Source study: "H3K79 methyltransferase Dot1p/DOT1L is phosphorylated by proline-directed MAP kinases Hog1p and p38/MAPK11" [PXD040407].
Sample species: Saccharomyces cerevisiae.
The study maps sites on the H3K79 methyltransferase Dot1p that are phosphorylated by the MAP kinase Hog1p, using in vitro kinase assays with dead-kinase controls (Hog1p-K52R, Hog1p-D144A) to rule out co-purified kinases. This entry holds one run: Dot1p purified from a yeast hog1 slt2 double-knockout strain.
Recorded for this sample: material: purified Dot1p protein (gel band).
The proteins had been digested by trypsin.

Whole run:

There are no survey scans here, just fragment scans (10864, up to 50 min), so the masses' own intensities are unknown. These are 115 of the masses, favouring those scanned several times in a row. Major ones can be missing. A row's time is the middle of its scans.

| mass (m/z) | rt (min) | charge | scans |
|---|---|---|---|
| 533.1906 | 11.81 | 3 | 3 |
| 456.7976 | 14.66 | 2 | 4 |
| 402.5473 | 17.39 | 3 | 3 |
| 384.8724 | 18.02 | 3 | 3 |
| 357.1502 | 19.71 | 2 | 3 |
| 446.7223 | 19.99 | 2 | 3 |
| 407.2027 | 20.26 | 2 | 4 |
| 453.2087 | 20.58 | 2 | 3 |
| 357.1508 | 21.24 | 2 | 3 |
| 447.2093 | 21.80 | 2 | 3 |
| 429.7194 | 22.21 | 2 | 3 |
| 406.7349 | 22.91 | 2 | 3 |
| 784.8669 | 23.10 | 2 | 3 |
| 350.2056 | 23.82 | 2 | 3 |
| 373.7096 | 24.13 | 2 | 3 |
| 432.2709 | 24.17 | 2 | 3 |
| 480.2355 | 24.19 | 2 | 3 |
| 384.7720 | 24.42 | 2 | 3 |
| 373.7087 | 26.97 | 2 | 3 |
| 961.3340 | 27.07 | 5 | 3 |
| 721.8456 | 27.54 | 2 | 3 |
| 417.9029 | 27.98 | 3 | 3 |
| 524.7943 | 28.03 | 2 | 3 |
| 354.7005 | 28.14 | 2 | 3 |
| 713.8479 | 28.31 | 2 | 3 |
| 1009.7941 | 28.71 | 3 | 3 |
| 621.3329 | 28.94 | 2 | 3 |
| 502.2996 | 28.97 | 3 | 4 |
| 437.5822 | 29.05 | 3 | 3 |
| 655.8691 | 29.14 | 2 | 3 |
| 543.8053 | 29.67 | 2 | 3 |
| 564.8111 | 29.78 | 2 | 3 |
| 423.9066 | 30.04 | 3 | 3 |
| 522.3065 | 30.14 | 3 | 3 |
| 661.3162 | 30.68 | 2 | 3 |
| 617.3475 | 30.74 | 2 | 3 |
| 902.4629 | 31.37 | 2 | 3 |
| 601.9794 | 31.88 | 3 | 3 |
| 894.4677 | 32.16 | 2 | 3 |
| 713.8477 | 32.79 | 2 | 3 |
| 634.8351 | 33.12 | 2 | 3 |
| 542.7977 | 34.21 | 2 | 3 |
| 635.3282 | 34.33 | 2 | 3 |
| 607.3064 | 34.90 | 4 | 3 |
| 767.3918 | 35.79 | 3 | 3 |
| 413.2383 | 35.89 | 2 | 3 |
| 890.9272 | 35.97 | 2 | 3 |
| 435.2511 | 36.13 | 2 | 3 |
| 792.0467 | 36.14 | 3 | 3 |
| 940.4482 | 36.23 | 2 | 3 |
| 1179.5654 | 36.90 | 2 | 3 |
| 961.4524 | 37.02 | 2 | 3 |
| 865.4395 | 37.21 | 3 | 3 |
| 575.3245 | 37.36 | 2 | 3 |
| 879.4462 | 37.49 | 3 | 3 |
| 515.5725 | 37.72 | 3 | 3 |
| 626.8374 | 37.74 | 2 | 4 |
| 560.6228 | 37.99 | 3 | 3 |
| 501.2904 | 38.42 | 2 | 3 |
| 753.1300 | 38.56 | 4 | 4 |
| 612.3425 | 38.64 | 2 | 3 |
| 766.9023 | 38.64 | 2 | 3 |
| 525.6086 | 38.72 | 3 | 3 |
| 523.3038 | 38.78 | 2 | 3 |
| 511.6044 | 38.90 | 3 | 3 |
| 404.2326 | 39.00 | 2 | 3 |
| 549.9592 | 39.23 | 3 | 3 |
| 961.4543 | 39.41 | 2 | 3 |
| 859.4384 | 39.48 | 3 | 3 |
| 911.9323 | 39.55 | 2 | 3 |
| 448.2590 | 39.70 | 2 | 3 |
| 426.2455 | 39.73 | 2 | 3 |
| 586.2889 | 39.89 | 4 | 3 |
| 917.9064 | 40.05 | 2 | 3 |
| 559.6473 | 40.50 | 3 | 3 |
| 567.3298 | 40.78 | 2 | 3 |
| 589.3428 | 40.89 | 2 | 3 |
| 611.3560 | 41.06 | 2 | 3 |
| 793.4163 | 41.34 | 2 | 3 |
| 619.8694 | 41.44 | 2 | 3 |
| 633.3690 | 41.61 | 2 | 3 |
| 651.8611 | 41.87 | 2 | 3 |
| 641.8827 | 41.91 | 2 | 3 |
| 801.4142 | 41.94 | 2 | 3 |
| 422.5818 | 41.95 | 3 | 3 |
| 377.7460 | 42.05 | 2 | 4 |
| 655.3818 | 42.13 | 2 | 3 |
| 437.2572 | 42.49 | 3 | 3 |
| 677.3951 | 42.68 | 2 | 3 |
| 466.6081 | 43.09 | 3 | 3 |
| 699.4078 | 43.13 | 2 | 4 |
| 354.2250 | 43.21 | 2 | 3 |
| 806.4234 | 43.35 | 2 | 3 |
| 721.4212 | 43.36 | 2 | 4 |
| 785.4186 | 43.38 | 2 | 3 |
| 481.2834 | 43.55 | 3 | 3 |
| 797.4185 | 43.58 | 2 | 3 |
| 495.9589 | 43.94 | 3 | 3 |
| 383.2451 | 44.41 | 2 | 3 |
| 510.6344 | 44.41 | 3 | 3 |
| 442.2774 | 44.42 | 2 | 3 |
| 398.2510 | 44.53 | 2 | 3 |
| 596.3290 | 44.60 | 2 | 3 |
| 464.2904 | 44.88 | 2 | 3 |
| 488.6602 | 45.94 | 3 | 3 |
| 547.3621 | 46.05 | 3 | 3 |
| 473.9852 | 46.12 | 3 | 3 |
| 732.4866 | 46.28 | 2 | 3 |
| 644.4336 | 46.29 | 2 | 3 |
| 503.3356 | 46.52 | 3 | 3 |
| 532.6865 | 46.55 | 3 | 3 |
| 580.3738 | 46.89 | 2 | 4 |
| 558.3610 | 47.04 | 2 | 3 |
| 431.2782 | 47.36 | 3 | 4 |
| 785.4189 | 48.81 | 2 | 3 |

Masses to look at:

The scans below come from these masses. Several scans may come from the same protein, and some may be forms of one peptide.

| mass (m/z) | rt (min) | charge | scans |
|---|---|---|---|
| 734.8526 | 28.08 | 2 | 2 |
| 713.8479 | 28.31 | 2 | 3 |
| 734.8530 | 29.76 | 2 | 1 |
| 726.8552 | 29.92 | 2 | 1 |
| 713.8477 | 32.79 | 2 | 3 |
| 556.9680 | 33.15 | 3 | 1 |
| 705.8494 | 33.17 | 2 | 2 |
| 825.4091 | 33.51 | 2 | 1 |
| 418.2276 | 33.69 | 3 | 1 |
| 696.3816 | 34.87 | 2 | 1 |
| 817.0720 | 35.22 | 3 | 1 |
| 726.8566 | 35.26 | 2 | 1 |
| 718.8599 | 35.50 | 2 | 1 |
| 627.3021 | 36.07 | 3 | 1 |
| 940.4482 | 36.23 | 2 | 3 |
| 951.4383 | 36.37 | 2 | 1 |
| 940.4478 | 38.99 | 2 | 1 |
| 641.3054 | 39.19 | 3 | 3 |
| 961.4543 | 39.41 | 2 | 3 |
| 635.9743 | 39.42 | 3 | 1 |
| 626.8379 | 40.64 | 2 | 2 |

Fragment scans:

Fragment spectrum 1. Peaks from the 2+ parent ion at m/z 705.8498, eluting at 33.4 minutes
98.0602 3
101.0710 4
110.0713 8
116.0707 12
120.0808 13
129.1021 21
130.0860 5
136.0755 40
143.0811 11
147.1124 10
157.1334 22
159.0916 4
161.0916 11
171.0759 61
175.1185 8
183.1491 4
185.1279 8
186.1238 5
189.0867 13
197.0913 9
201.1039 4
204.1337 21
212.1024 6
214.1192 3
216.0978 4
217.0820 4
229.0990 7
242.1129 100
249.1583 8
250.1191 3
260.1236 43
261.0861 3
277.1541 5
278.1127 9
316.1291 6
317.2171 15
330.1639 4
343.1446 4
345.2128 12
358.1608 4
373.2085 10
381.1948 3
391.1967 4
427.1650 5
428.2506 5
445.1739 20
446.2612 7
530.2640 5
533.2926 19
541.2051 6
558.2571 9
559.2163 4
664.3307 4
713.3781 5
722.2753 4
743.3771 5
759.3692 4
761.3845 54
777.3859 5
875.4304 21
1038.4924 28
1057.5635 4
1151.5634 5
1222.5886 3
Best hit: STAIYNPMSEIGK
Confidence: 0.99
From: Histone-lysine N-methyltransferase, H3 lysine-79 specific (DOT1, Q04089)
Marked peaks: 242.11 is b3-H2O, 171.08 is b2-H2O, 761.38 is y7, 260.12 is b3, 136.08 is imm. Y, 1038.49 is y9, 157.13 is int(AI-CO), 204.13 is y2, 875.43 is y8, 129.10 is y1-H2O, 445.17 is int(PMSE), 533.29 is y5, 317.22 is y3, 189.09 is b2, 345.21 is a4, 161.09 is a2, 373.21 is b4, 147.11 is y1, 278.11 is int(YN), 558.26 is int(PMSEI), 249.16 is int(IY-CO), 185.13 is int(AI), 229.10 is int(PM), 446.26 is y4, 316.13 is int(PMS), 212.10 is int(NP), 277.15 is int(IY), 743.38 is y7-H2O, 130.09 is y1-NH3, 1151.56 is y10, 428.25 is y4-H2O, 186.12 is y2-H2O, 201.10 is int(PM-CO), 391.20 is int(IYN), 217.08 is int(SE), 330.16 is int(SEI), 664.33 is y6, 343.14 is int(NPM), 381.19 is y7++, 250.12 is int(YN-CO)

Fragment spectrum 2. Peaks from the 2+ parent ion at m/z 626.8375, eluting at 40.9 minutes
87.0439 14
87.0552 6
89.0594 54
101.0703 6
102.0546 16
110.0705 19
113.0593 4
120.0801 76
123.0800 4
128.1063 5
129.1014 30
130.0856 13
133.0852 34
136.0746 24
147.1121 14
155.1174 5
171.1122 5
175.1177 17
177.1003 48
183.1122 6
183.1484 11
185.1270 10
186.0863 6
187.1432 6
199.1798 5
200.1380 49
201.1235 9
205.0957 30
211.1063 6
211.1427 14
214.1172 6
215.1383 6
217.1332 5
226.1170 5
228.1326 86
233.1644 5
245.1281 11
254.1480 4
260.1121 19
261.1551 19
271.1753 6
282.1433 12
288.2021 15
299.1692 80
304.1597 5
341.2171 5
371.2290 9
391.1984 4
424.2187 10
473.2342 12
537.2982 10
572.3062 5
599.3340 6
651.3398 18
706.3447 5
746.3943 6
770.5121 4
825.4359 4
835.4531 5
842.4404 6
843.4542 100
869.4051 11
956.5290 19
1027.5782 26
Best hit: GFVNAINLYNK
Confidence: 0.99
From: Histone-lysine N-methyltransferase, H3 lysine-79 specific (DOT1, Q04089)
Marked peaks: 299.17 is int(NAI), 120.08 is imm. F, 177.10 is a2, 129.10 is y1-H2O, 205.10 is b2, 136.07 is imm. Y, 261.16 is y2, 651.34 is y5, 147.11 is y1, 130.09 is y1-NH3, 424.22 is y3, 537.30 is y4, 87.06 is imm. N, 835.45 is y7, 304.16 is b3, 341.22 is int(INL)

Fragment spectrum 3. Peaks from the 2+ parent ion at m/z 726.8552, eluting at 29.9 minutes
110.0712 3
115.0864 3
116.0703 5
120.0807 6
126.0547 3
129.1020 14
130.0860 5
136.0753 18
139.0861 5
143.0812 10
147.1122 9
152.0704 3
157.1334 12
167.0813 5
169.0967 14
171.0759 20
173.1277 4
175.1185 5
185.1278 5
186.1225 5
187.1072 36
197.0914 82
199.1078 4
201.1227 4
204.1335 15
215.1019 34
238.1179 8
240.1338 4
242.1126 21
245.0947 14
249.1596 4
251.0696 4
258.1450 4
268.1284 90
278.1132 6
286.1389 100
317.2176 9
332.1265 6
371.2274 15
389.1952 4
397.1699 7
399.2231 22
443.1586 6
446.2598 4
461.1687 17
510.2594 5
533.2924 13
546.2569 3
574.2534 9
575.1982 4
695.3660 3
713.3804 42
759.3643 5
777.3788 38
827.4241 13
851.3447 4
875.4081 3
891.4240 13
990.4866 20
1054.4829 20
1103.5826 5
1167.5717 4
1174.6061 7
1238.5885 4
Against scan 1, this peptide measures about 42.01 Da heavier. Shared peaks include that scan's y1, y2, y3, y4 and y5.
Best hit: (+26)-STAIYNPM(ox)SEIGK
Confidence: 0.85
From: Histone-lysine N-methyltransferase, H3 lysine-79 specific (DOT1, Q04089)
Marked peaks: 286.14 is b3, 268.13 is b3-H2O, 197.09 is b2-H2O, 713.38 is y7-CH4SO, 777.38 is y7, 187.11 is a2, 215.10 is b2, 399.22 is b4, 1054.48 is y9, 990.49 is y9-CH4SO, 136.08 is imm. Y, 461.17 is int(PM(ox)SE), 204.13 is y2, 371.23 is a4, 129.10 is y1-H2O, 245.09 is int(PM(ox)), 827.42 is y8-CH4SO, 533.29 is y5, 891.42 is y8, 157.13 is int(AI-CO), 147.11 is y1, 574.25 is int(PM(ox)SEI), 317.22 is y3, 1174.61 is y11-CH4SO, 278.11 is int(YN), 332.13 is int(PM(ox)S), 130.09 is y1-NH3, 759.36 is y7-H2O, 185.13 is int(AI), 186.12 is y2-H2O, 1167.57 is y10, 389.20 is y7++, 258.15 is a3, 446.26 is y4

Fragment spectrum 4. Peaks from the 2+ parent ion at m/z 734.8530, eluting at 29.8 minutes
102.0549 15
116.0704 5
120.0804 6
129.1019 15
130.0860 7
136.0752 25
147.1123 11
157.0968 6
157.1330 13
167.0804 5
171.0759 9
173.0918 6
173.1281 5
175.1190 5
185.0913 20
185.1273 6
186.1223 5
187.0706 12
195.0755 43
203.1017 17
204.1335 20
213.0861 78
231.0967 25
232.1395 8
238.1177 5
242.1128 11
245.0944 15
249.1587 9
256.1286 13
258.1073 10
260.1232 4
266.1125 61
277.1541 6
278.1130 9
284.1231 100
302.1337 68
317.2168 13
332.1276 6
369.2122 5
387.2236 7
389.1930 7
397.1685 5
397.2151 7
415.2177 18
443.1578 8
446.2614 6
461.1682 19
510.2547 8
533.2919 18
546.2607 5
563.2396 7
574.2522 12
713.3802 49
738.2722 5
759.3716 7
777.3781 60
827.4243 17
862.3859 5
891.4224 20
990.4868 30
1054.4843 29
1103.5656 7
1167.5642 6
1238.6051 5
Compared with scan 3, the neutral mass is about 16.00 Da heavier. The peaks in common include scan 3's y3, y4, y5, y7, y7++, y8, y9 and y10. Moved by the same mass: that scan's b2 to 231.10, b3 to 302.13, b4 to 415.22.
Best hit: (ac)-STAIYNPM(ox)SEIGK
Confidence: 0.85
From: Histone-lysine N-methyltransferase, H3 lysine-79 specific (DOT1, Q04089)
Marked peaks: 284.12 is b3-H2O, 213.09 is b2-H2O, 302.13 is b3, 777.38 is y7, 713.38 is y7-CH4SO, 990.49 is y9-CH4SO, 1054.48 is y9, 136.08 is imm. Y, 231.10 is b2, 891.42 is y8, 204.13 is y2, 461.17 is int(PM(ox)SE), 533.29 is y5, 415.22 is b4, 827.42 is y8-CH4SO, 203.10 is a2, 245.09 is int(PM(ox)), 129.10 is y1-H2O, 102.05 is a1, 317.22 is y3, 157.13 is int(AI-CO), 574.25 is int(PM(ox)SEI), 147.11 is y1, 278.11 is int(YN), 249.16 is int(IY-CO), 1103.57 is y10-CH4SO, 130.09 is y1-NH3, 389.19 is y7++, 387.22 is a4, 759.37 is y7-H2O, 332.13 is int(PM(ox)S), 446.26 is y4, 277.15 is int(IY), 173.09 is int(TA), 1167.56 is y10, 185.13 is int(AI), 1238.61 is y11, 186.12 is y2-H2O

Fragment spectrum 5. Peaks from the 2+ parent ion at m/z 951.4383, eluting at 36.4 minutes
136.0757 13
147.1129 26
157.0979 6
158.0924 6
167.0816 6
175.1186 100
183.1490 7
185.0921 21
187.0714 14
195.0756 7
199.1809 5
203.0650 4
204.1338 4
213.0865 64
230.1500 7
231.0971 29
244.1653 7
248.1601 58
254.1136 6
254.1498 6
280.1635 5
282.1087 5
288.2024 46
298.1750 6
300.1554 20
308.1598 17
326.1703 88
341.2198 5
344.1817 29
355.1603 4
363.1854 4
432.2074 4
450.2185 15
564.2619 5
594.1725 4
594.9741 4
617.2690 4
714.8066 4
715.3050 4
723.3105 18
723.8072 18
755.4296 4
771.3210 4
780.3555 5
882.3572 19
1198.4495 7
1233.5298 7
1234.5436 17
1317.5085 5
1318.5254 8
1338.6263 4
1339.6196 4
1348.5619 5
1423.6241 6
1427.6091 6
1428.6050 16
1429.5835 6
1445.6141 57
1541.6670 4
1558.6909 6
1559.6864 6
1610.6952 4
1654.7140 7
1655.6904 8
Best hit: ETILPDLNASFDNSDTK and a sodium ion in place of a proton (+21.982 Da), position not fixed by the fragments
Confidence: 0.90
From: Histone-lysine N-methyltransferase, H3 lysine-79 specific (DOT1, Q04089)
Marked peaks: 326.17 is b3-H2O, 213.09 is b2-H2O, 248.16 is y2, 1445.61 is y13, 344.18 is b3, 231.10 is b2, 147.11 is y1, 723.81 is y13++ isotope, 723.31 is y13++, 450.22 is y4, 1654.71 is b15, 1233.53 is y11, 230.15 is y2-H2O, 1559.69 is y14 isotope, 1427.61 is y13-H2O, 1558.69 is y14, 564.26 is y5, 1348.56 is y12, 1339.62 is b12 isotope, 1541.67 is y14-NH3, 203.07 is int(SD), 1338.63 is b12, 432.21 is y4-H2O, 617.27 is y11++, 363.19 is y3

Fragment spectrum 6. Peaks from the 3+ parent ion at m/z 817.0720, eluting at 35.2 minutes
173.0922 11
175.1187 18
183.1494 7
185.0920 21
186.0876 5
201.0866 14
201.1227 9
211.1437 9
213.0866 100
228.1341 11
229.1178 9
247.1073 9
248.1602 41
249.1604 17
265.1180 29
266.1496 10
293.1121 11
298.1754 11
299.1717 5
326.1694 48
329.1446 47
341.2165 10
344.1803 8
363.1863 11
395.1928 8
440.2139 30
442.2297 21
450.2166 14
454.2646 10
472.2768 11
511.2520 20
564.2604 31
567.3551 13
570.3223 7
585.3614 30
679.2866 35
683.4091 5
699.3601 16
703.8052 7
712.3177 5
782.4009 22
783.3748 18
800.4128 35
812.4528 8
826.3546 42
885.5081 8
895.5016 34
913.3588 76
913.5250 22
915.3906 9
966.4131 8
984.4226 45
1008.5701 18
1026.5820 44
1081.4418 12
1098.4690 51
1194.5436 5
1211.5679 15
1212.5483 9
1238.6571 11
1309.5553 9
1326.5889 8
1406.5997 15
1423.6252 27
Against scan 5, this peptide measures about 547.33 Da heavier. Shared peaks include scan 5's y2, y3, y4 and y5.
Best hit: AEQLKETILPDLNASFDNSDTK
Confidence: 0.99
From: Histone-lysine N-methyltransferase, H3 lysine-79 specific (DOT1, Q04089)
Marked peaks: 213.09 is int(PD), 1098.47 is y10, 326.17 is int(LPD), 329.14 is b3, 984.42 is y9, 1026.58 is b9, 826.35 is y7, 248.16 is y2, 800.41 is b7, 679.29 is y6, 564.26 is y5, 440.21 is int(PDLN), 1423.63 is y13, 782.40 is b7-H2O, 442.23 is b4, 185.09 is int(PD-CO), 511.25 is int(PDLNA), 1008.57 is b9-H2O, 699.36 is b6, 1406.60 is y13-NH3, 450.22 is y4, 201.09 is b2, 1081.44 is y10-NH3, 173.09 is a2, 1238.66 is b11, 472.28 is int(LKET), 228.13 is int(LN), 363.19 is y3, 201.12 is int(DL-CO), 229.12 is int(DL), 211.14 is int(LP), 1309.56 is y12-NH3, 344.18 is int(ETI), 966.41 is y9-H2O, 703.81 is y13-NH3++, 570.32 is b5, 183.15 is int(LP-CO), 712.32 is y13++, 186.09 is int(NA), 299.17 is int(LNA)

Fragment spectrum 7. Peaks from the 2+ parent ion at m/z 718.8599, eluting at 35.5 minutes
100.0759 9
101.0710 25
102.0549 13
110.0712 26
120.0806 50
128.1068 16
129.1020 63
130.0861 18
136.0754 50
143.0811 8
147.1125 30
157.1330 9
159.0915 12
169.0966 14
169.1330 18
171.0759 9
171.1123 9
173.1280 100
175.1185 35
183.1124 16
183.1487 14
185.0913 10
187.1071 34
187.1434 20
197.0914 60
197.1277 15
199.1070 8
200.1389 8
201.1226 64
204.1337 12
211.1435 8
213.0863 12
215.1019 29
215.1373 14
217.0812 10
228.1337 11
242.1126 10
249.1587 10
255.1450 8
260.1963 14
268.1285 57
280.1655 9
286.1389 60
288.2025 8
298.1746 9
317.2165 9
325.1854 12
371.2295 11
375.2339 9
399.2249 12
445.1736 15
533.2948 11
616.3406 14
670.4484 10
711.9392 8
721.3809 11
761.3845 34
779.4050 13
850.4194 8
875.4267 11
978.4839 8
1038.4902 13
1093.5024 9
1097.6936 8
Relative to scan 3, this peptide measures about 15.99 Da lighter. Recurring here: that scan's b2, b3, b4, y1, y2, y3 and y5. Moved by the same mass: that scan's y7 to 761.38, y8 to 875.43, y9 to 1038.49.
Best hit: (+26)-STAIYNPMSEIGK
Confidence: 0.90
From: Histone-lysine N-methyltransferase, H3 lysine-79 specific (DOT1, Q04089)
Marked peaks: 129.10 is y1-H2O, 286.14 is b3, 197.09 is b2-H2O, 268.13 is b3-H2O, 136.08 is imm. Y, 761.38 is y7, 187.11 is a2, 147.11 is y1, 215.10 is b2, 130.09 is y1-NH3, 445.17 is int(PMSE), 102.05 is imm. E, 1038.49 is y9, 204.13 is y2, 399.22 is b4, 533.29 is y5, 875.43 is y8, 371.23 is a4, 317.22 is y3

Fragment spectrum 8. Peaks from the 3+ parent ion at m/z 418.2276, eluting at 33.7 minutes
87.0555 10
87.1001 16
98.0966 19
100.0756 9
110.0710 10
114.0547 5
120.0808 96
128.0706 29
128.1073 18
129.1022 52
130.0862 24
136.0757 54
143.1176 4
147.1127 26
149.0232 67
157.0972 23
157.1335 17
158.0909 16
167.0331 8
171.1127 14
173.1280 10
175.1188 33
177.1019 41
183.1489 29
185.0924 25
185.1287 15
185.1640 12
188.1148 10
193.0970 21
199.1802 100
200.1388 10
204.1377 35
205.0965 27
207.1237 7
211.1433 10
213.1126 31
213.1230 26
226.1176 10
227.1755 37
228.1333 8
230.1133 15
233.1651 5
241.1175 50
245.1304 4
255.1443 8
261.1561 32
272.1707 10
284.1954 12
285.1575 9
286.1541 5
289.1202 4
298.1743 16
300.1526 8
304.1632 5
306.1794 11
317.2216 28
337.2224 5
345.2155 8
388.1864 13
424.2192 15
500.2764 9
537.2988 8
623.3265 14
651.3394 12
The same neutral mass as scan 2, at another charge, but 7 min earlier. Shared peaks include scan 2's b2, b3, y1, y2, y3, y4 and y5.
Best hit: GFVNAINLYNK
Confidence: 0.99
From: Histone-lysine N-methyltransferase, H3 lysine-79 specific (DOT1, Q04089)
Marked peaks: 120.08 is imm. F, 136.08 is imm. Y, 129.10 is y1-H2O, 177.10 is a2, 261.16 is y2, 205.10 is b2, 147.11 is y1, 130.09 is y1-NH3, 424.22 is y3, 651.34 is y5, 87.06 is imm. N, 285.16 is int(VNA), 537.30 is y4, 286.15 is b3-H2O, 304.16 is b3

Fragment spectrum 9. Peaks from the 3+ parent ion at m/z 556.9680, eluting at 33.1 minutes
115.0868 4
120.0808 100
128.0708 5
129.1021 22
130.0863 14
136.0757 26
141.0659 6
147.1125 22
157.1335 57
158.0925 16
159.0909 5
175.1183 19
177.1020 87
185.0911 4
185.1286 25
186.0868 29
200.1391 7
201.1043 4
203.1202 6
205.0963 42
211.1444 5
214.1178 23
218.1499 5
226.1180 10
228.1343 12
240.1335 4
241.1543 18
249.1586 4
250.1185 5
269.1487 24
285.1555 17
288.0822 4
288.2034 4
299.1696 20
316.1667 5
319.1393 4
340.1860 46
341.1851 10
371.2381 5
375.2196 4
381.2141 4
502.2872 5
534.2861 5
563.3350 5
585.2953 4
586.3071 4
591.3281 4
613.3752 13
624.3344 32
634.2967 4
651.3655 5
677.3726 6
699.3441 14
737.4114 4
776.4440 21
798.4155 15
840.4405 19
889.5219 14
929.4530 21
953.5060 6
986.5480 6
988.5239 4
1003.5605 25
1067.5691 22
Against scan 8, the neutral mass is about 416.22 Da heavier. Shared peaks include that scan's b2. Shifted by that mass: that scan's y1 to 563.34 (y4 here), y2 to 677.37 (y5 here), y3 to 840.44 (y6 here), y4 to 953.51 (y7 here), y5 to 1067.57 (y8 here).
Best hit: GFVNAINLYNKM(ox)IR
Confidence: 0.99
From: Histone-lysine N-methyltransferase, H3 lysine-79 specific (DOT1, Q04089)
Marked peaks: 120.08 is imm. F, 177.10 is a2, 205.10 is b2, 136.08 is imm. Y, 1003.56 is y8-CH4SO, 1067.57 is y8, 776.44 is y6-CH4SO, 299.17 is int(NAI), 175.12 is y1, 840.44 is y6, 285.16 is int(VNA), 158.09 is y1-NH3, 699.34 is b7-NH3, 889.52 is y7-CH4SO, 613.38 is y5-CH4SO, 953.51 is y7, 677.37 is y5, 534.29 is y8++, 563.34 is y4, 371.24 is y3-CH4SO, 502.29 is y8-CH4SO++, 288.20 is y2, 585.30 is b6-NH3

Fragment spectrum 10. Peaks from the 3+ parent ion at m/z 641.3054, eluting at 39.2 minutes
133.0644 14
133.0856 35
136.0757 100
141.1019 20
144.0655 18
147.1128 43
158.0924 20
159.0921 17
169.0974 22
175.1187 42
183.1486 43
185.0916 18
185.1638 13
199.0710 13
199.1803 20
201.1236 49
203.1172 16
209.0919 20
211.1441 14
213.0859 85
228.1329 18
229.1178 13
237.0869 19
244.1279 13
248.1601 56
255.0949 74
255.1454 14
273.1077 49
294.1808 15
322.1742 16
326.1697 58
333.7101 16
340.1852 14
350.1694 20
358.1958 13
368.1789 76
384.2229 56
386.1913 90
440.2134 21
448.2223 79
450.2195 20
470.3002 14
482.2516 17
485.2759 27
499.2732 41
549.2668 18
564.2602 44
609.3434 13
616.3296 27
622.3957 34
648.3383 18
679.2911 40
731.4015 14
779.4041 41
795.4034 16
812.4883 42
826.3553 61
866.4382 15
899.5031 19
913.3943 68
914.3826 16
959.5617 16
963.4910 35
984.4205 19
Against scan 5, this peptide measures about 20.03 Da heavier. The peaks in common include scan 5's y1, y2, y4 and y5.
Best hit: (ac)-ETILPDLNASFDNSDTK
Confidence: 0.90
From: Histone-lysine N-methyltransferase, H3 lysine-79 specific (DOT1, Q04089)
Marked peaks: 386.19 is b3, 368.18 is b3-H2O, 255.09 is b2-H2O, 913.39 is y8, 826.36 is y7, 326.17 is int(LPD), 248.16 is y2, 273.11 is b2, 564.26 is y5, 147.11 is y1, 499.27 is b4, 679.29 is y6, 440.21 is int(PDLN), 450.22 is y4, 984.42 is y9, 144.07 is a1, 358.20 is a3

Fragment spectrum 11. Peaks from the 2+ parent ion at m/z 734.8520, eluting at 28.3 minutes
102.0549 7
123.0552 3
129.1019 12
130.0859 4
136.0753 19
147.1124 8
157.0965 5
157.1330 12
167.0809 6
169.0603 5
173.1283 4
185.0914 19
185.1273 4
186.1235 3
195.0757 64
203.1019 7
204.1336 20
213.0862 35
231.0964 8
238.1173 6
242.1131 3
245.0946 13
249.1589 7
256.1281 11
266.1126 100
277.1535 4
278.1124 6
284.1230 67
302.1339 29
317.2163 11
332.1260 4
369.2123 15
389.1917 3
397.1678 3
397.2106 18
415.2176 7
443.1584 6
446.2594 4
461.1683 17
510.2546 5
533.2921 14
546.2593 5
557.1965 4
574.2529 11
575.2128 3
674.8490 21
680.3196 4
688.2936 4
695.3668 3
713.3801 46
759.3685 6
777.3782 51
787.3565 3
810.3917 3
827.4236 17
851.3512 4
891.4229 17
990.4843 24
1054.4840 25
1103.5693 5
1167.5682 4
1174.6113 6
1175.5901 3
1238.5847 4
The same precursor as scan 4. Shared peaks include scan 4's y3, y4, y5, y7, y7++, y8, y9 and y10.
Best hit: (ac)-STAIYNPM(ox)SEIGK
Confidence: 0.80
From: Histone-lysine N-methyltransferase, H3 lysine-79 specific (DOT1, Q04089), if the peptide is right
Marked peaks: 284.12 is b3-H2O, 777.38 is y7, 713.38 is y7-CH4SO, 213.09 is b2-H2O, 302.13 is b3, 1054.48 is y9, 990.48 is y9-CH4SO, 204.13 is y2, 136.08 is imm. Y, 397.21 is b4-H2O, 461.17 is int(PM(ox)SE), 891.42 is y8, 827.42 is y8-CH4SO, 533.29 is y5, 245.09 is int(PM(ox)), 157.13 is int(AI-CO), 129.10 is y1-H2O, 317.22 is y3, 574.25 is int(PM(ox)SEI), 147.11 is y1, 231.10 is b2, 415.22 is b4, 203.10 is a2, 102.05 is a1, 249.16 is int(IY-CO), 278.11 is int(YN), 1174.61 is y11-CH4SO, 759.37 is y7-H2O, 1103.57 is y10-CH4SO, 130.09 is y1-NH3, 446.26 is y4, 185.13 is int(AI), 1167.57 is y10, 332.13 is int(PM(ox)S), 277.15 is int(IY), 680.32 is y6, 389.19 is y7++, 186.12 is y2-H2O

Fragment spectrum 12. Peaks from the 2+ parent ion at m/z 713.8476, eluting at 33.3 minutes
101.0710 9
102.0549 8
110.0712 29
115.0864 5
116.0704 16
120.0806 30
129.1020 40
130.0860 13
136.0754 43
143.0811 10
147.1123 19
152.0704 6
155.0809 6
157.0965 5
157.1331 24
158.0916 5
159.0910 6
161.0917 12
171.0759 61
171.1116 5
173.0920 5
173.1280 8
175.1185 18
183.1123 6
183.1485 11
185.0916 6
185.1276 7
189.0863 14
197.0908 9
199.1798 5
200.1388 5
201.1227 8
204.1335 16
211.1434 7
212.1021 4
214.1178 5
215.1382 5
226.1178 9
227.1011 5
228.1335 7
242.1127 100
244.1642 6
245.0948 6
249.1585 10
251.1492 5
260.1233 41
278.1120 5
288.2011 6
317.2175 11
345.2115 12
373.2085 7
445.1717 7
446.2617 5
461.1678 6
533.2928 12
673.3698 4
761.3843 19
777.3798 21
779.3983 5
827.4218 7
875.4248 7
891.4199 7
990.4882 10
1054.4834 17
Compared with scan 1, the neutral mass is about 16.00 Da heavier. The peaks in common include scan 1's b2, b3, b4, y1, y2, y3, y4 and y5. Shifted by that mass: scan 1's y7 to 777.38, y8 to 891.42, y9 to 1054.48.
Best hit: STAIYNPM(ox)SEIGK
Confidence: 0.99
From: Histone-lysine N-methyltransferase, H3 lysine-79 specific (DOT1, Q04089)
Marked peaks: 242.11 is b3-H2O, 171.08 is b2-H2O, 136.08 is imm. Y, 260.12 is b3, 129.10 is y1-H2O, 157.13 is int(AI-CO), 777.38 is y7, 147.11 is y1, 1054.48 is y9, 204.13 is y2, 189.09 is b2, 130.09 is y1-NH3, 533.29 is y5, 161.09 is a2, 345.21 is a4, 317.22 is y3, 990.49 is y9-CH4SO, 102.05 is imm. E, 891.42 is y8, 373.21 is b4, 185.13 is int(AI), 827.42 is y8-CH4SO, 245.09 is int(PM(ox)), 461.17 is int(PM(ox)SE), 155.08 is int(TA-H2O), 278.11 is int(YN), 173.09 is int(TA), 171.11 is int(IG), 446.26 is y4, 212.10 is int(NP)

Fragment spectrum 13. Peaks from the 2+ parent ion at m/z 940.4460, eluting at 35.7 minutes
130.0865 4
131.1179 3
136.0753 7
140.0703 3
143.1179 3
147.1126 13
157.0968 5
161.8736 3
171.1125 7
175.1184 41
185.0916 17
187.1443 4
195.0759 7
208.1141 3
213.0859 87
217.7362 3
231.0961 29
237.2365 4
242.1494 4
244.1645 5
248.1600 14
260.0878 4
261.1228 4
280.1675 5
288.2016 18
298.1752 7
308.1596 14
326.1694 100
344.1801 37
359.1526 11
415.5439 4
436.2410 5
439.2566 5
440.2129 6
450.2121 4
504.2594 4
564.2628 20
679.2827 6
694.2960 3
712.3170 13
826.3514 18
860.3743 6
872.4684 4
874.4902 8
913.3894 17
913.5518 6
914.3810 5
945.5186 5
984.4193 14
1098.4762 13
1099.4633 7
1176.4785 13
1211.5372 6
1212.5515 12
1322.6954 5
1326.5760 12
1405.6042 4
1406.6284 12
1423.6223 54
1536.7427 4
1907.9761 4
Relative to scan 5, this peptide measures about 21.98 Da lighter. Recurring here: scan 5's b2, b3, y1, y2, y4 and y5. Shifted by that mass, divided by the ion's charge: that scan's y11 to 1211.54, y12 to 1326.58, y13 to 1423.62, y13++ to 712.32.
Best hit: ETILPDLNASFDNSDTK
Confidence: 0.99
From: Histone-lysine N-methyltransferase, H3 lysine-79 specific (DOT1, Q04089)
Marked peaks: 326.17 is b3-H2O, 213.09 is b2-H2O, 1423.62 is y13, 344.18 is b3, 231.10 is b2, 564.26 is y5, 826.35 is y7, 913.39 is y8, 248.16 is y2, 984.42 is y9, 712.32 is y13++, 1098.48 is y10, 147.11 is y1, 1326.58 is y12, 1406.63 is y13-NH3, 1211.54 is y11, 679.28 is y6, 440.21 is int(PDLN), 439.26 is b4-H2O, 1405.60 is y13-H2O, 130.09 is y1-NH3, 450.21 is y4

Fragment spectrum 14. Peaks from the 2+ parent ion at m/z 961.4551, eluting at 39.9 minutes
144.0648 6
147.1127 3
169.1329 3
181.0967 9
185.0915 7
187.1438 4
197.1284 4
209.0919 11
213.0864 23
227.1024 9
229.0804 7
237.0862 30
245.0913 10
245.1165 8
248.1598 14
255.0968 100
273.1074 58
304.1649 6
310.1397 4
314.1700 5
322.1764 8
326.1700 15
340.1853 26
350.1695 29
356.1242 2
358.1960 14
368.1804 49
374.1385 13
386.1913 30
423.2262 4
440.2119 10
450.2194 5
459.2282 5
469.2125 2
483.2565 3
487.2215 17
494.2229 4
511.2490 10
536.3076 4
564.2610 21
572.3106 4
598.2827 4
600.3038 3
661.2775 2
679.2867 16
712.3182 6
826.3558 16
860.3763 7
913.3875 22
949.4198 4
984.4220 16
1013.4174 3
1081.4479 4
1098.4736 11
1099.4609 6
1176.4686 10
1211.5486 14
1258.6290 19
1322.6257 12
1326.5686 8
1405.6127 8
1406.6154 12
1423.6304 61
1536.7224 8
Same neutral mass as scan 10, in a different charge state. Shared peaks include scan 10's y1, y2, y4, y5, y6, y7, y8 and y9.
Best hit: (ac)-ETILPDLNASFDNSDTK
Confidence: 0.90
From: Histone-lysine N-methyltransferase, H3 lysine-79 specific (DOT1, Q04089)
Marked peaks: 255.10 is b2-H2O, 1423.63 is y13, 273.11 is b2, 368.18 is b3-H2O, 386.19 is b3, 213.09 is int(PD), 913.39 is y8, 564.26 is y5, 679.29 is y6, 984.42 is y9, 826.36 is y7, 326.17 is int(LPD), 248.16 is y2, 358.20 is a3, 1211.55 is y11, 1406.62 is y13-NH3, 1098.47 is y10, 511.25 is int(PDLNA), 440.21 is int(PDLN), 1536.72 is y14, 1326.57 is y12, 1405.61 is y13-H2O, 185.09 is int(PD-CO), 144.06 is a1, 712.32 is y13++, 450.22 is y4, 598.28 is int(PDLNAS), 1081.45 is y10-NH3, 147.11 is y1, 661.28 is y6-H2O

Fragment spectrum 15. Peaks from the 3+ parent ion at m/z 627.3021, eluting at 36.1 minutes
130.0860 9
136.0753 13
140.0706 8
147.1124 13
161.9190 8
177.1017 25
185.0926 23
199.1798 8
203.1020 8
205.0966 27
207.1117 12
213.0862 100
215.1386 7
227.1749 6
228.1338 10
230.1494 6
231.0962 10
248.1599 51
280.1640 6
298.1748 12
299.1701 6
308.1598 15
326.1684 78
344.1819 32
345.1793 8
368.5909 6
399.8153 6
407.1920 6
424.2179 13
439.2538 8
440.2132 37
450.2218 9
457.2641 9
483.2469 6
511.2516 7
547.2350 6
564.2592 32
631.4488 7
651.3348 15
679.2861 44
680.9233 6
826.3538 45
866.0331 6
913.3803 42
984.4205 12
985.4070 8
Same neutral mass as scan 13, at another charge and at about the same time. The peaks in common include scan 13's y1, y2, y4, y5, y6, y7, y8 and y9.
Best hit: ETILPDLNASFDNSDTK
Confidence: 0.99
From: Histone-lysine N-methyltransferase, H3 lysine-79 specific (DOT1, Q04089)
Marked peaks: 213.09 is b2-H2O, 326.17 is b3-H2O, 248.16 is y2, 826.35 is y7, 679.29 is y6, 913.38 is y8, 440.21 is int(PDLN), 344.18 is b3, 564.26 is y5, 651.33 is b6-H2O, 147.11 is y1, 984.42 is y9, 228.13 is int(LN), 231.10 is b2, 130.09 is y1-NH3, 457.26 is b4, 450.22 is y4, 439.25 is b4-H2O, 199.18 is int(IL-CO), 345.18 is y3-H2O, 203.10 is a2, 511.25 is int(PDLNA), 215.14 is int(TI), 227.17 is int(IL), 230.15 is y2-H2O, 547.24 is y5-NH3, 299.17 is int(LNA)

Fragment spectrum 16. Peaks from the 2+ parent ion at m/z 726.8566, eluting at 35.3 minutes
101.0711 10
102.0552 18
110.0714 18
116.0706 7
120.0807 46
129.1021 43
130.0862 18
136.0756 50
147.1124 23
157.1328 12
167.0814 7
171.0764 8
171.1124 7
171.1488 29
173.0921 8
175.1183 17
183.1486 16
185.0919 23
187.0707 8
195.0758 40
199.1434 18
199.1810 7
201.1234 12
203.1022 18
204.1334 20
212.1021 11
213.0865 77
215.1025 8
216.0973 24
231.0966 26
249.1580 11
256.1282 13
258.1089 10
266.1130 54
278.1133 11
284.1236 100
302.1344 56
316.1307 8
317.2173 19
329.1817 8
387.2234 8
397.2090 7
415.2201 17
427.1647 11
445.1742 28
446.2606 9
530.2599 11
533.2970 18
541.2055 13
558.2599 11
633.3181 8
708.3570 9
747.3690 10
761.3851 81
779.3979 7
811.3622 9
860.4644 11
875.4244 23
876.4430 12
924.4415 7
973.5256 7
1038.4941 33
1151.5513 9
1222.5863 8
Against scan 4, the neutral mass is about 15.99 Da lighter. Shared peaks include that scan's b2, b3, b4, y1, y2, y3, y4 and y5. Moved by the same mass: that scan's y7 to 761.39, y8 to 875.42, y9 to 1038.49.
Best hit: (ac)-STAIYNPMSEIGK
Confidence: 0.85
From: Histone-lysine N-methyltransferase, H3 lysine-79 specific (DOT1, Q04089)
Marked peaks: 284.12 is b3-H2O, 761.39 is y7, 213.09 is b2-H2O, 302.13 is b3, 136.08 is imm. Y, 129.10 is y1-H2O, 1038.49 is y9, 445.17 is int(PMSE), 231.10 is b2, 875.42 is y8, 147.11 is y1, 204.13 is y2, 317.22 is y3, 102.06 is a1, 533.30 is y5, 130.09 is y1-NH3, 203.10 is a2, 415.22 is b4, 212.10 is int(NP), 558.26 is int(PMSEI), 278.11 is int(YN), 446.26 is y4, 173.09 is int(TA), 316.13 is int(PMS), 387.22 is a4, 171.11 is int(IG), 397.21 is b4-H2O

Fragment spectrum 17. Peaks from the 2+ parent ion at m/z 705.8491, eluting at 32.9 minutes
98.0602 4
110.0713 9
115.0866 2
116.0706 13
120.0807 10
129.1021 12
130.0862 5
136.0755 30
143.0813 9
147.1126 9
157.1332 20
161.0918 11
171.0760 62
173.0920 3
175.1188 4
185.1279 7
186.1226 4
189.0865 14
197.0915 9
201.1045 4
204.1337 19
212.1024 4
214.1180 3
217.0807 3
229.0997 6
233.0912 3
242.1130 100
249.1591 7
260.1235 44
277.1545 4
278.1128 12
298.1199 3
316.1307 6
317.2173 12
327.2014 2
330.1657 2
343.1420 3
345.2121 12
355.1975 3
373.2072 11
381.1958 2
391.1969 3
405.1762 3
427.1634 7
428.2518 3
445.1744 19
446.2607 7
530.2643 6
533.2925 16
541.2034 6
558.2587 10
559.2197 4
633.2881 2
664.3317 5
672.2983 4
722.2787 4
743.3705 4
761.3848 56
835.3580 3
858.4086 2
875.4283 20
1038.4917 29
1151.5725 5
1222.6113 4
Same precursor as scan 1. Shared peaks include scan 1's y4, y5, y6, y7, y7++, y8, y9 and y10.
Best hit: STAIYNPMSEIGK
Confidence: 0.99
From: Histone-lysine N-methyltransferase, H3 lysine-79 specific (DOT1, Q04089)
Marked peaks: 242.11 is b3-H2O, 171.08 is b2-H2O, 761.38 is y7, 260.12 is b3, 136.08 is imm. Y, 1038.49 is y9, 875.43 is y8, 157.13 is int(AI-CO), 445.17 is int(PMSE), 204.13 is y2, 533.29 is y5, 189.09 is b2, 345.21 is a4, 129.10 is y1-H2O, 317.22 is y3, 278.11 is int(YN), 161.09 is a2, 373.21 is b4, 558.26 is int(PMSEI), 147.11 is y1, 249.16 is int(IY-CO), 185.13 is int(AI), 446.26 is y4, 316.13 is int(PMS), 229.10 is int(PM), 1151.57 is y10, 130.09 is y1-NH3, 664.33 is y6, 186.12 is y2-H2O, 1222.61 is y11, 743.37 is y7-H2O, 277.15 is int(IY), 212.10 is int(NP), 201.10 is int(PM-CO), 343.14 is int(NPM), 298.12 is int(PMS-H2O), 355.20 is b4-H2O, 217.08 is int(SE), 391.20 is int(IYN), 173.09 is int(TA), 428.25 is y4-H2O, 633.29 is b6-NH3, 330.17 is int(SEI), 381.20 is y7++, 858.41 is y8-NH3

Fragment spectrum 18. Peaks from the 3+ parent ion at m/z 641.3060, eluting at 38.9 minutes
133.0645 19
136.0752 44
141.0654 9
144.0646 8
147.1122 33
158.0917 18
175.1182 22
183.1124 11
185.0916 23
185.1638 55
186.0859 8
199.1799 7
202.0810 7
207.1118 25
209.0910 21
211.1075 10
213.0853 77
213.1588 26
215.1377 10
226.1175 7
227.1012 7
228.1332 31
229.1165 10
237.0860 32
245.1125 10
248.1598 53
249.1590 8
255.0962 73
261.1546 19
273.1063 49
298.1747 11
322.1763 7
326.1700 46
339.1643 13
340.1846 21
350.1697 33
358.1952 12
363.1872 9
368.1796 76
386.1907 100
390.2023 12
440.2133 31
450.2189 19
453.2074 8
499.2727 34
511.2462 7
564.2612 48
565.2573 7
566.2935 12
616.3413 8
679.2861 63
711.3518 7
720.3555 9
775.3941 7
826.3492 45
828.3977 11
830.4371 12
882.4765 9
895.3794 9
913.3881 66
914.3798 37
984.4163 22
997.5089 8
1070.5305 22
The same neutral mass as scan 14, in a different charge state. Recurring here: that scan's y1, y2, y4, y5, y6, y7, y8 and y9.
Best hit: (ac)-ETILPDLNASFDNSDTK
Confidence: 0.90
From: Histone-lysine N-methyltransferase, H3 lysine-79 specific (DOT1, Q04089)
Marked peaks: 386.19 is b3, 213.09 is int(PD), 368.18 is b3-H2O, 255.10 is b2-H2O, 913.39 is y8, 679.29 is y6, 248.16 is y2, 273.11 is b2, 564.26 is y5, 326.17 is int(LPD), 826.35 is y7, 499.27 is b4, 147.11 is y1, 228.13 is int(LN), 440.21 is int(PDLN), 185.09 is int(PD-CO), 984.42 is y9, 450.22 is y4, 158.09 is int(NA-CO), 358.20 is a3, 245.11 is a2, 229.12 is int(DL), 215.14 is int(TI), 895.38 is y8-H2O, 363.19 is y3, 144.06 is a1, 186.09 is int(NA), 711.35 is b6, 202.08 is int(NS), 511.25 is int(PDLNA)

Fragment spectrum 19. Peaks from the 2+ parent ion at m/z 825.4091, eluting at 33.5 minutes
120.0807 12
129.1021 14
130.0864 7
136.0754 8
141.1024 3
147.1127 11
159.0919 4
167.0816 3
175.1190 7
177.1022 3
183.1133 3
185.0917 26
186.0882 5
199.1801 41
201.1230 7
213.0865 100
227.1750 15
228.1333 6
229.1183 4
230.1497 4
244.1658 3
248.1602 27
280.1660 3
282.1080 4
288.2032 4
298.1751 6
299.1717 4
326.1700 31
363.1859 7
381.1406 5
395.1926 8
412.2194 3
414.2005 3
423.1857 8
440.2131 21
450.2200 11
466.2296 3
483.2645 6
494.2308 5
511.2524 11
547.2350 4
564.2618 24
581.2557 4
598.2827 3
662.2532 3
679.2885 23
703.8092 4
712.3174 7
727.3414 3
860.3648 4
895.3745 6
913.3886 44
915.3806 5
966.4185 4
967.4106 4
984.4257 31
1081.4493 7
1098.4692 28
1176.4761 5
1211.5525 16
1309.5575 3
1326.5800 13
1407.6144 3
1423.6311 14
Relative to scan 13, the neutral mass is about 230.07 Da lighter. Shared peaks include scan 13's y6, y8, y9, y10, y11, y12, y13 and y13++.
Best hit: ILPDLNASFDNSDTK
Confidence: 0.90
From: Histone-lysine N-methyltransferase, H3 lysine-79 specific (DOT1, Q04089)
Marked peaks: 213.09 is int(PD), 913.39 is y8, 199.18 is a2, 326.17 is int(LPD), 984.43 is y9, 1098.47 is y10, 248.16 is y2, 185.09 is int(PD-CO), 564.26 is y5, 679.29 is y6, 440.21 is int(PDLN), 1211.55 is y11, 227.18 is b2, 129.10 is y1-H2O, 1423.63 is y13, 1326.58 is y12, 120.08 is imm. F, 147.11 is y1, 450.22 is y4, 511.25 is int(PDLNA), 363.19 is y3, 1081.45 is y10-NH3, 201.12 is int(DL-CO), 130.09 is y1-NH3, 712.32 is y13++, 895.37 is y8-H2O, 228.13 is int(LN), 186.09 is int(NA), 703.81 is y13-NH3++, 547.24 is y5-NH3, 229.12 is int(DL), 299.17 is int(LNA), 230.15 is y2-H2O, 966.42 is y9-H2O, 1309.56 is y12-NH3, 598.28 is int(PDLNAS), 414.20 is int(DLNA)

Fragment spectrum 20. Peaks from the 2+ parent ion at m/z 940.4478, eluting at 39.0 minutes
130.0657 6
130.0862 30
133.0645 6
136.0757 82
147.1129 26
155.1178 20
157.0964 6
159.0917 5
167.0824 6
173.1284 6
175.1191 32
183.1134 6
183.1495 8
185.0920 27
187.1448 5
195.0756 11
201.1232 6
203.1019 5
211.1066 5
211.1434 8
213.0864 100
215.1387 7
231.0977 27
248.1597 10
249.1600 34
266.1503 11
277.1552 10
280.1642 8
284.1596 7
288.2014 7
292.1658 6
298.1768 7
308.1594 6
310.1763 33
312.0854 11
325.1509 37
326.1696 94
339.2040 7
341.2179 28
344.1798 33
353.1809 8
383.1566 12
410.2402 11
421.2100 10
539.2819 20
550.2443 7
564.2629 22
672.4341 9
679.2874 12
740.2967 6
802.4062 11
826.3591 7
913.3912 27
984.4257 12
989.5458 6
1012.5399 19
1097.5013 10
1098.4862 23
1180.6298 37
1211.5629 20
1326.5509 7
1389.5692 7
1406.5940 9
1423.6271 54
Same neutral mass as scan 15, at another charge, but 3 min later. Recurring here: that scan's b3, y1, y2, y5, y6, y7, y8 and y9.
Best hit: ETILPDLNASFDNSDTK
Confidence: 0.99
From: Histone-lysine N-methyltransferase, H3 lysine-79 specific (DOT1, Q04089)
Marked peaks: 213.09 is b2-H2O, 326.17 is b3-H2O, 1423.63 is y13, 344.18 is b3, 130.09 is y1-NH3, 231.10 is b2, 913.39 is y8, 147.11 is y1, 1098.49 is y10, 564.26 is y5, 1211.56 is y11, 679.29 is y6, 984.43 is y9, 248.16 is y2, 1406.59 is y13-NH3, 183.15 is int(LP-CO), 211.14 is int(LP), 215.14 is int(TI), 826.36 is y7, 187.14 is int(TI-CO), 203.10 is a2

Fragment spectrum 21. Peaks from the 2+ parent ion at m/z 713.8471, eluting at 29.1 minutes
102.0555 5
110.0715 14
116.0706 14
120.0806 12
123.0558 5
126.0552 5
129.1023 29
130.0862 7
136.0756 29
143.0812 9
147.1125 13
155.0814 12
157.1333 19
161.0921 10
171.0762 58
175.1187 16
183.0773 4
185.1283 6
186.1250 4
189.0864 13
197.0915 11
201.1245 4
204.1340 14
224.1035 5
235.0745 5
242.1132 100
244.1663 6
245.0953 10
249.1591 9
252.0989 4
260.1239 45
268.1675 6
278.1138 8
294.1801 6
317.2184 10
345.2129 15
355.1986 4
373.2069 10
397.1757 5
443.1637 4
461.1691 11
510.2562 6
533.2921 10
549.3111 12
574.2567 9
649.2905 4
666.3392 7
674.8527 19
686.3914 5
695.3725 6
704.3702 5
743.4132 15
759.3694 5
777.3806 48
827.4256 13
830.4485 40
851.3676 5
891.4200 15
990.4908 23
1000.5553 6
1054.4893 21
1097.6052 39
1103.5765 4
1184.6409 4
The same precursor as scan 12, but 4 min earlier. Recurring here: that scan's b4, y1, y2, y3, y5, y7, y8 and y9.
Best hit: STAIYNPM(ox)SEIGK
Confidence: 0.99
From: Histone-lysine N-methyltransferase, H3 lysine-79 specific (DOT1, Q04089)
Marked peaks: 242.11 is b3-H2O, 171.08 is b2-H2O, 777.38 is y7, 260.12 is b3, 136.08 is imm. Y, 129.10 is y1-H2O, 990.49 is y9-CH4SO, 1054.49 is y9, 157.13 is int(AI-CO), 891.42 is y8, 345.21 is a4, 204.13 is y2, 147.11 is y1, 189.09 is b2, 827.43 is y8-CH4SO, 461.17 is int(PM(ox)SE), 161.09 is a2, 533.29 is y5, 245.10 is int(PM(ox)), 373.21 is b4, 317.22 is y3, 574.26 is int(PM(ox)SEI), 278.11 is int(YN), 130.09 is y1-NH3, 185.13 is int(AI), 759.37 is y7-H2O, 235.07 is int(M(ox)S), 102.06 is imm. E, 186.13 is y2-H2O, 1103.58 is y10-CH4SO, 355.20 is b4-H2O

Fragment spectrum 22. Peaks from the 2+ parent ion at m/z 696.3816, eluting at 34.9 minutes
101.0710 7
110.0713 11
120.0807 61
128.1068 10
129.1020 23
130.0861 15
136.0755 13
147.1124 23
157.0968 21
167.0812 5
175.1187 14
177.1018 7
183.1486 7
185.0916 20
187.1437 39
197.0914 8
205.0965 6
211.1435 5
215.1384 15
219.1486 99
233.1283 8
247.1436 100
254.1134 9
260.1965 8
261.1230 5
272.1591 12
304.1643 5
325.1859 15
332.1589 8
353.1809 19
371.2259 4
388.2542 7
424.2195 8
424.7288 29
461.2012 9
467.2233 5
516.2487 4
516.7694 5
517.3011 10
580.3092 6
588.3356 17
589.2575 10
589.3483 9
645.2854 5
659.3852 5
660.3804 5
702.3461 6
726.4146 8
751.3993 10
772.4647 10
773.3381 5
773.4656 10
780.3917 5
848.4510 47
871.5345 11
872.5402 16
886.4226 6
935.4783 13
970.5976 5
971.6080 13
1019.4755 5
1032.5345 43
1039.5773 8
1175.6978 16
Best hit: VFLPSPYAEQLK
Confidence: 0.99
From: Histone-lysine N-methyltransferase, H3 lysine-79 specific (DOT1, Q04089)
Marked peaks: 247.14 is b2, 219.15 is a2, 120.08 is imm. F, 848.45 is y7, 1032.53 is y9, 424.73 is y7++, 147.11 is y1, 129.10 is y1-H2O, 157.10 is int(PS-CO), 185.09 is int(PS), 588.34 is y5, 130.09 is y1-NH3, 935.48 is y8, 136.08 is imm. Y, 751.40 is y6, 517.30 is y4, 589.26 is int(PYAEQ), 461.20 is int(PYAE), 332.16 is int(PYA), 260.20 is y2, 233.13 is int(PY-CO), 183.15 is int(LP-CO), 101.07 is imm. Q, 388.25 is y3, 702.35 is int(PYAEQL), 261.12 is int(PY), 645.29 is int(PSPYAE), 167.08 is int(PS-H2O), 211.14 is int(LP), 516.77 is y9++, 371.23 is y3-NH3

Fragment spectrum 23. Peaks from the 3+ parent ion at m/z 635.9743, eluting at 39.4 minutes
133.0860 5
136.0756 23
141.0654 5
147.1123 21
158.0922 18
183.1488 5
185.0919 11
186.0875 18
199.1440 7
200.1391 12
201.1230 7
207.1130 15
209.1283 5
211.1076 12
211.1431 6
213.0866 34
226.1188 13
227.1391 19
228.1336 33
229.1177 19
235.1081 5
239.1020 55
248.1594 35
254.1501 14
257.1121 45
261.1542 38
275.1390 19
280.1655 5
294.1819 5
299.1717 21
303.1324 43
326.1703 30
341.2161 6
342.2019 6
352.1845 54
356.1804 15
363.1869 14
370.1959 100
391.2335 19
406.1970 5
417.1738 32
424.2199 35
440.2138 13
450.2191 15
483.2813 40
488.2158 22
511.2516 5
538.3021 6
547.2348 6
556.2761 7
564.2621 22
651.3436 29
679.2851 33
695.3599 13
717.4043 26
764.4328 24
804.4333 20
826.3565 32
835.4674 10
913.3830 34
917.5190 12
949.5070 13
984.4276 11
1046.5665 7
Against scan 15, the neutral mass is about 26.02 Da heavier. The peaks in common include that scan's y1, y2, y4, y5, y6, y7, y8 and y9. Moved by the same mass: that scan's b2 to 257.11, b3 to 370.20, b4 to 483.28.
Best hit: (+26)-ETILPDLNASFDNSDTK
Confidence: 0.90
From: Histone-lysine N-methyltransferase, H3 lysine-79 specific (DOT1, Q04089)
Marked peaks: 370.20 is b3, 239.10 is b2-H2O, 352.18 is b3-H2O, 257.11 is b2, 483.28 is b4, 248.16 is y2, 913.38 is y8, 213.09 is int(PD), 679.29 is y6, 228.13 is int(LN), 826.36 is y7, 326.17 is int(LPD), 564.26 is y5, 147.11 is y1, 299.17 is int(LNA), 229.12 is a2, 158.09 is int(NA-CO), 186.09 is int(NA), 207.11 is int(SF-CO), 450.22 is y4, 363.19 is y3, 695.36 is b6, 440.21 is int(PDLN), 200.14 is int(LN-CO), 984.43 is y9, 185.09 is int(PD-CO), 211.14 is int(LP), 342.20 is a3, 547.23 is y5-NH3, 511.25 is int(PDLNA), 235.11 is int(SF), 183.15 is int(LP-CO)

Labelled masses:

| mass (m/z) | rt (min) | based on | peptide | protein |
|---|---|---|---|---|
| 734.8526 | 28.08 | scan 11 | (ac)-STAIYNPM(ox)SEIGK (uncertain) | DOT1, if the peptide is right |
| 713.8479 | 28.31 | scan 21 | STAIYNPM(ox)SEIGK | DOT1 |
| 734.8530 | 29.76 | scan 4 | (ac)-STAIYNPM(ox)SEIGK | DOT1 |
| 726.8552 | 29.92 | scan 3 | (+26)-STAIYNPM(ox)SEIGK | DOT1 |
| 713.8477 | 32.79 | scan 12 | STAIYNPM(ox)SEIGK | DOT1 |
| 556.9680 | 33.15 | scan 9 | GFVNAINLYNKM(ox)IR | DOT1 |
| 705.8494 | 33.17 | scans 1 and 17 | STAIYNPMSEIGK | DOT1 |
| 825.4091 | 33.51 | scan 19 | ILPDLNASFDNSDTK | DOT1 |
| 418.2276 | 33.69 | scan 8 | GFVNAINLYNK | DOT1 |
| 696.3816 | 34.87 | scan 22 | VFLPSPYAEQLK | DOT1 |
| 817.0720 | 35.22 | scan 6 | AEQLKETILPDLNASFDNSDTK | DOT1 |
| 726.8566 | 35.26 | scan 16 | (ac)-STAIYNPMSEIGK | DOT1 |
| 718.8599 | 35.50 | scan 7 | (+26)-STAIYNPMSEIGK | DOT1 |
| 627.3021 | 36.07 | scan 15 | ETILPDLNASFDNSDTK | DOT1 |
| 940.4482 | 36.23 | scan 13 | ETILPDLNASFDNSDTK | DOT1 |
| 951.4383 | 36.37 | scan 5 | ETILPDLNASFDNSDTK plus a sodium ion in place of a proton (+21.982 Da), site not determined | DOT1 |
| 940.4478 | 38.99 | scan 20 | ETILPDLNASFDNSDTK | DOT1 |
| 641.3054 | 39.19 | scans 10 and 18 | (ac)-ETILPDLNASFDNSDTK | DOT1 |
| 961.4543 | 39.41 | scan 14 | (ac)-ETILPDLNASFDNSDTK | DOT1 |
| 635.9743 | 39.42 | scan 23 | (+26)-ETILPDLNASFDNSDTK | DOT1 |
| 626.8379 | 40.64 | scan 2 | GFVNAINLYNK | DOT1 |

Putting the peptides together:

- Scans 1, 2, 3, 4, 5, 6, 7, 8, 9, 10, 12, 13, 14, 15, 16, 17, 18, 19, 20, 21, 22 and 23: 7 peptides of Histone-lysine N-methyltransferase, H3 lysine-79 specific (DOT1, Q04089). These scans cover residues 258-270 and 278-320 of its 582 residues. Scan 11 may belong here too.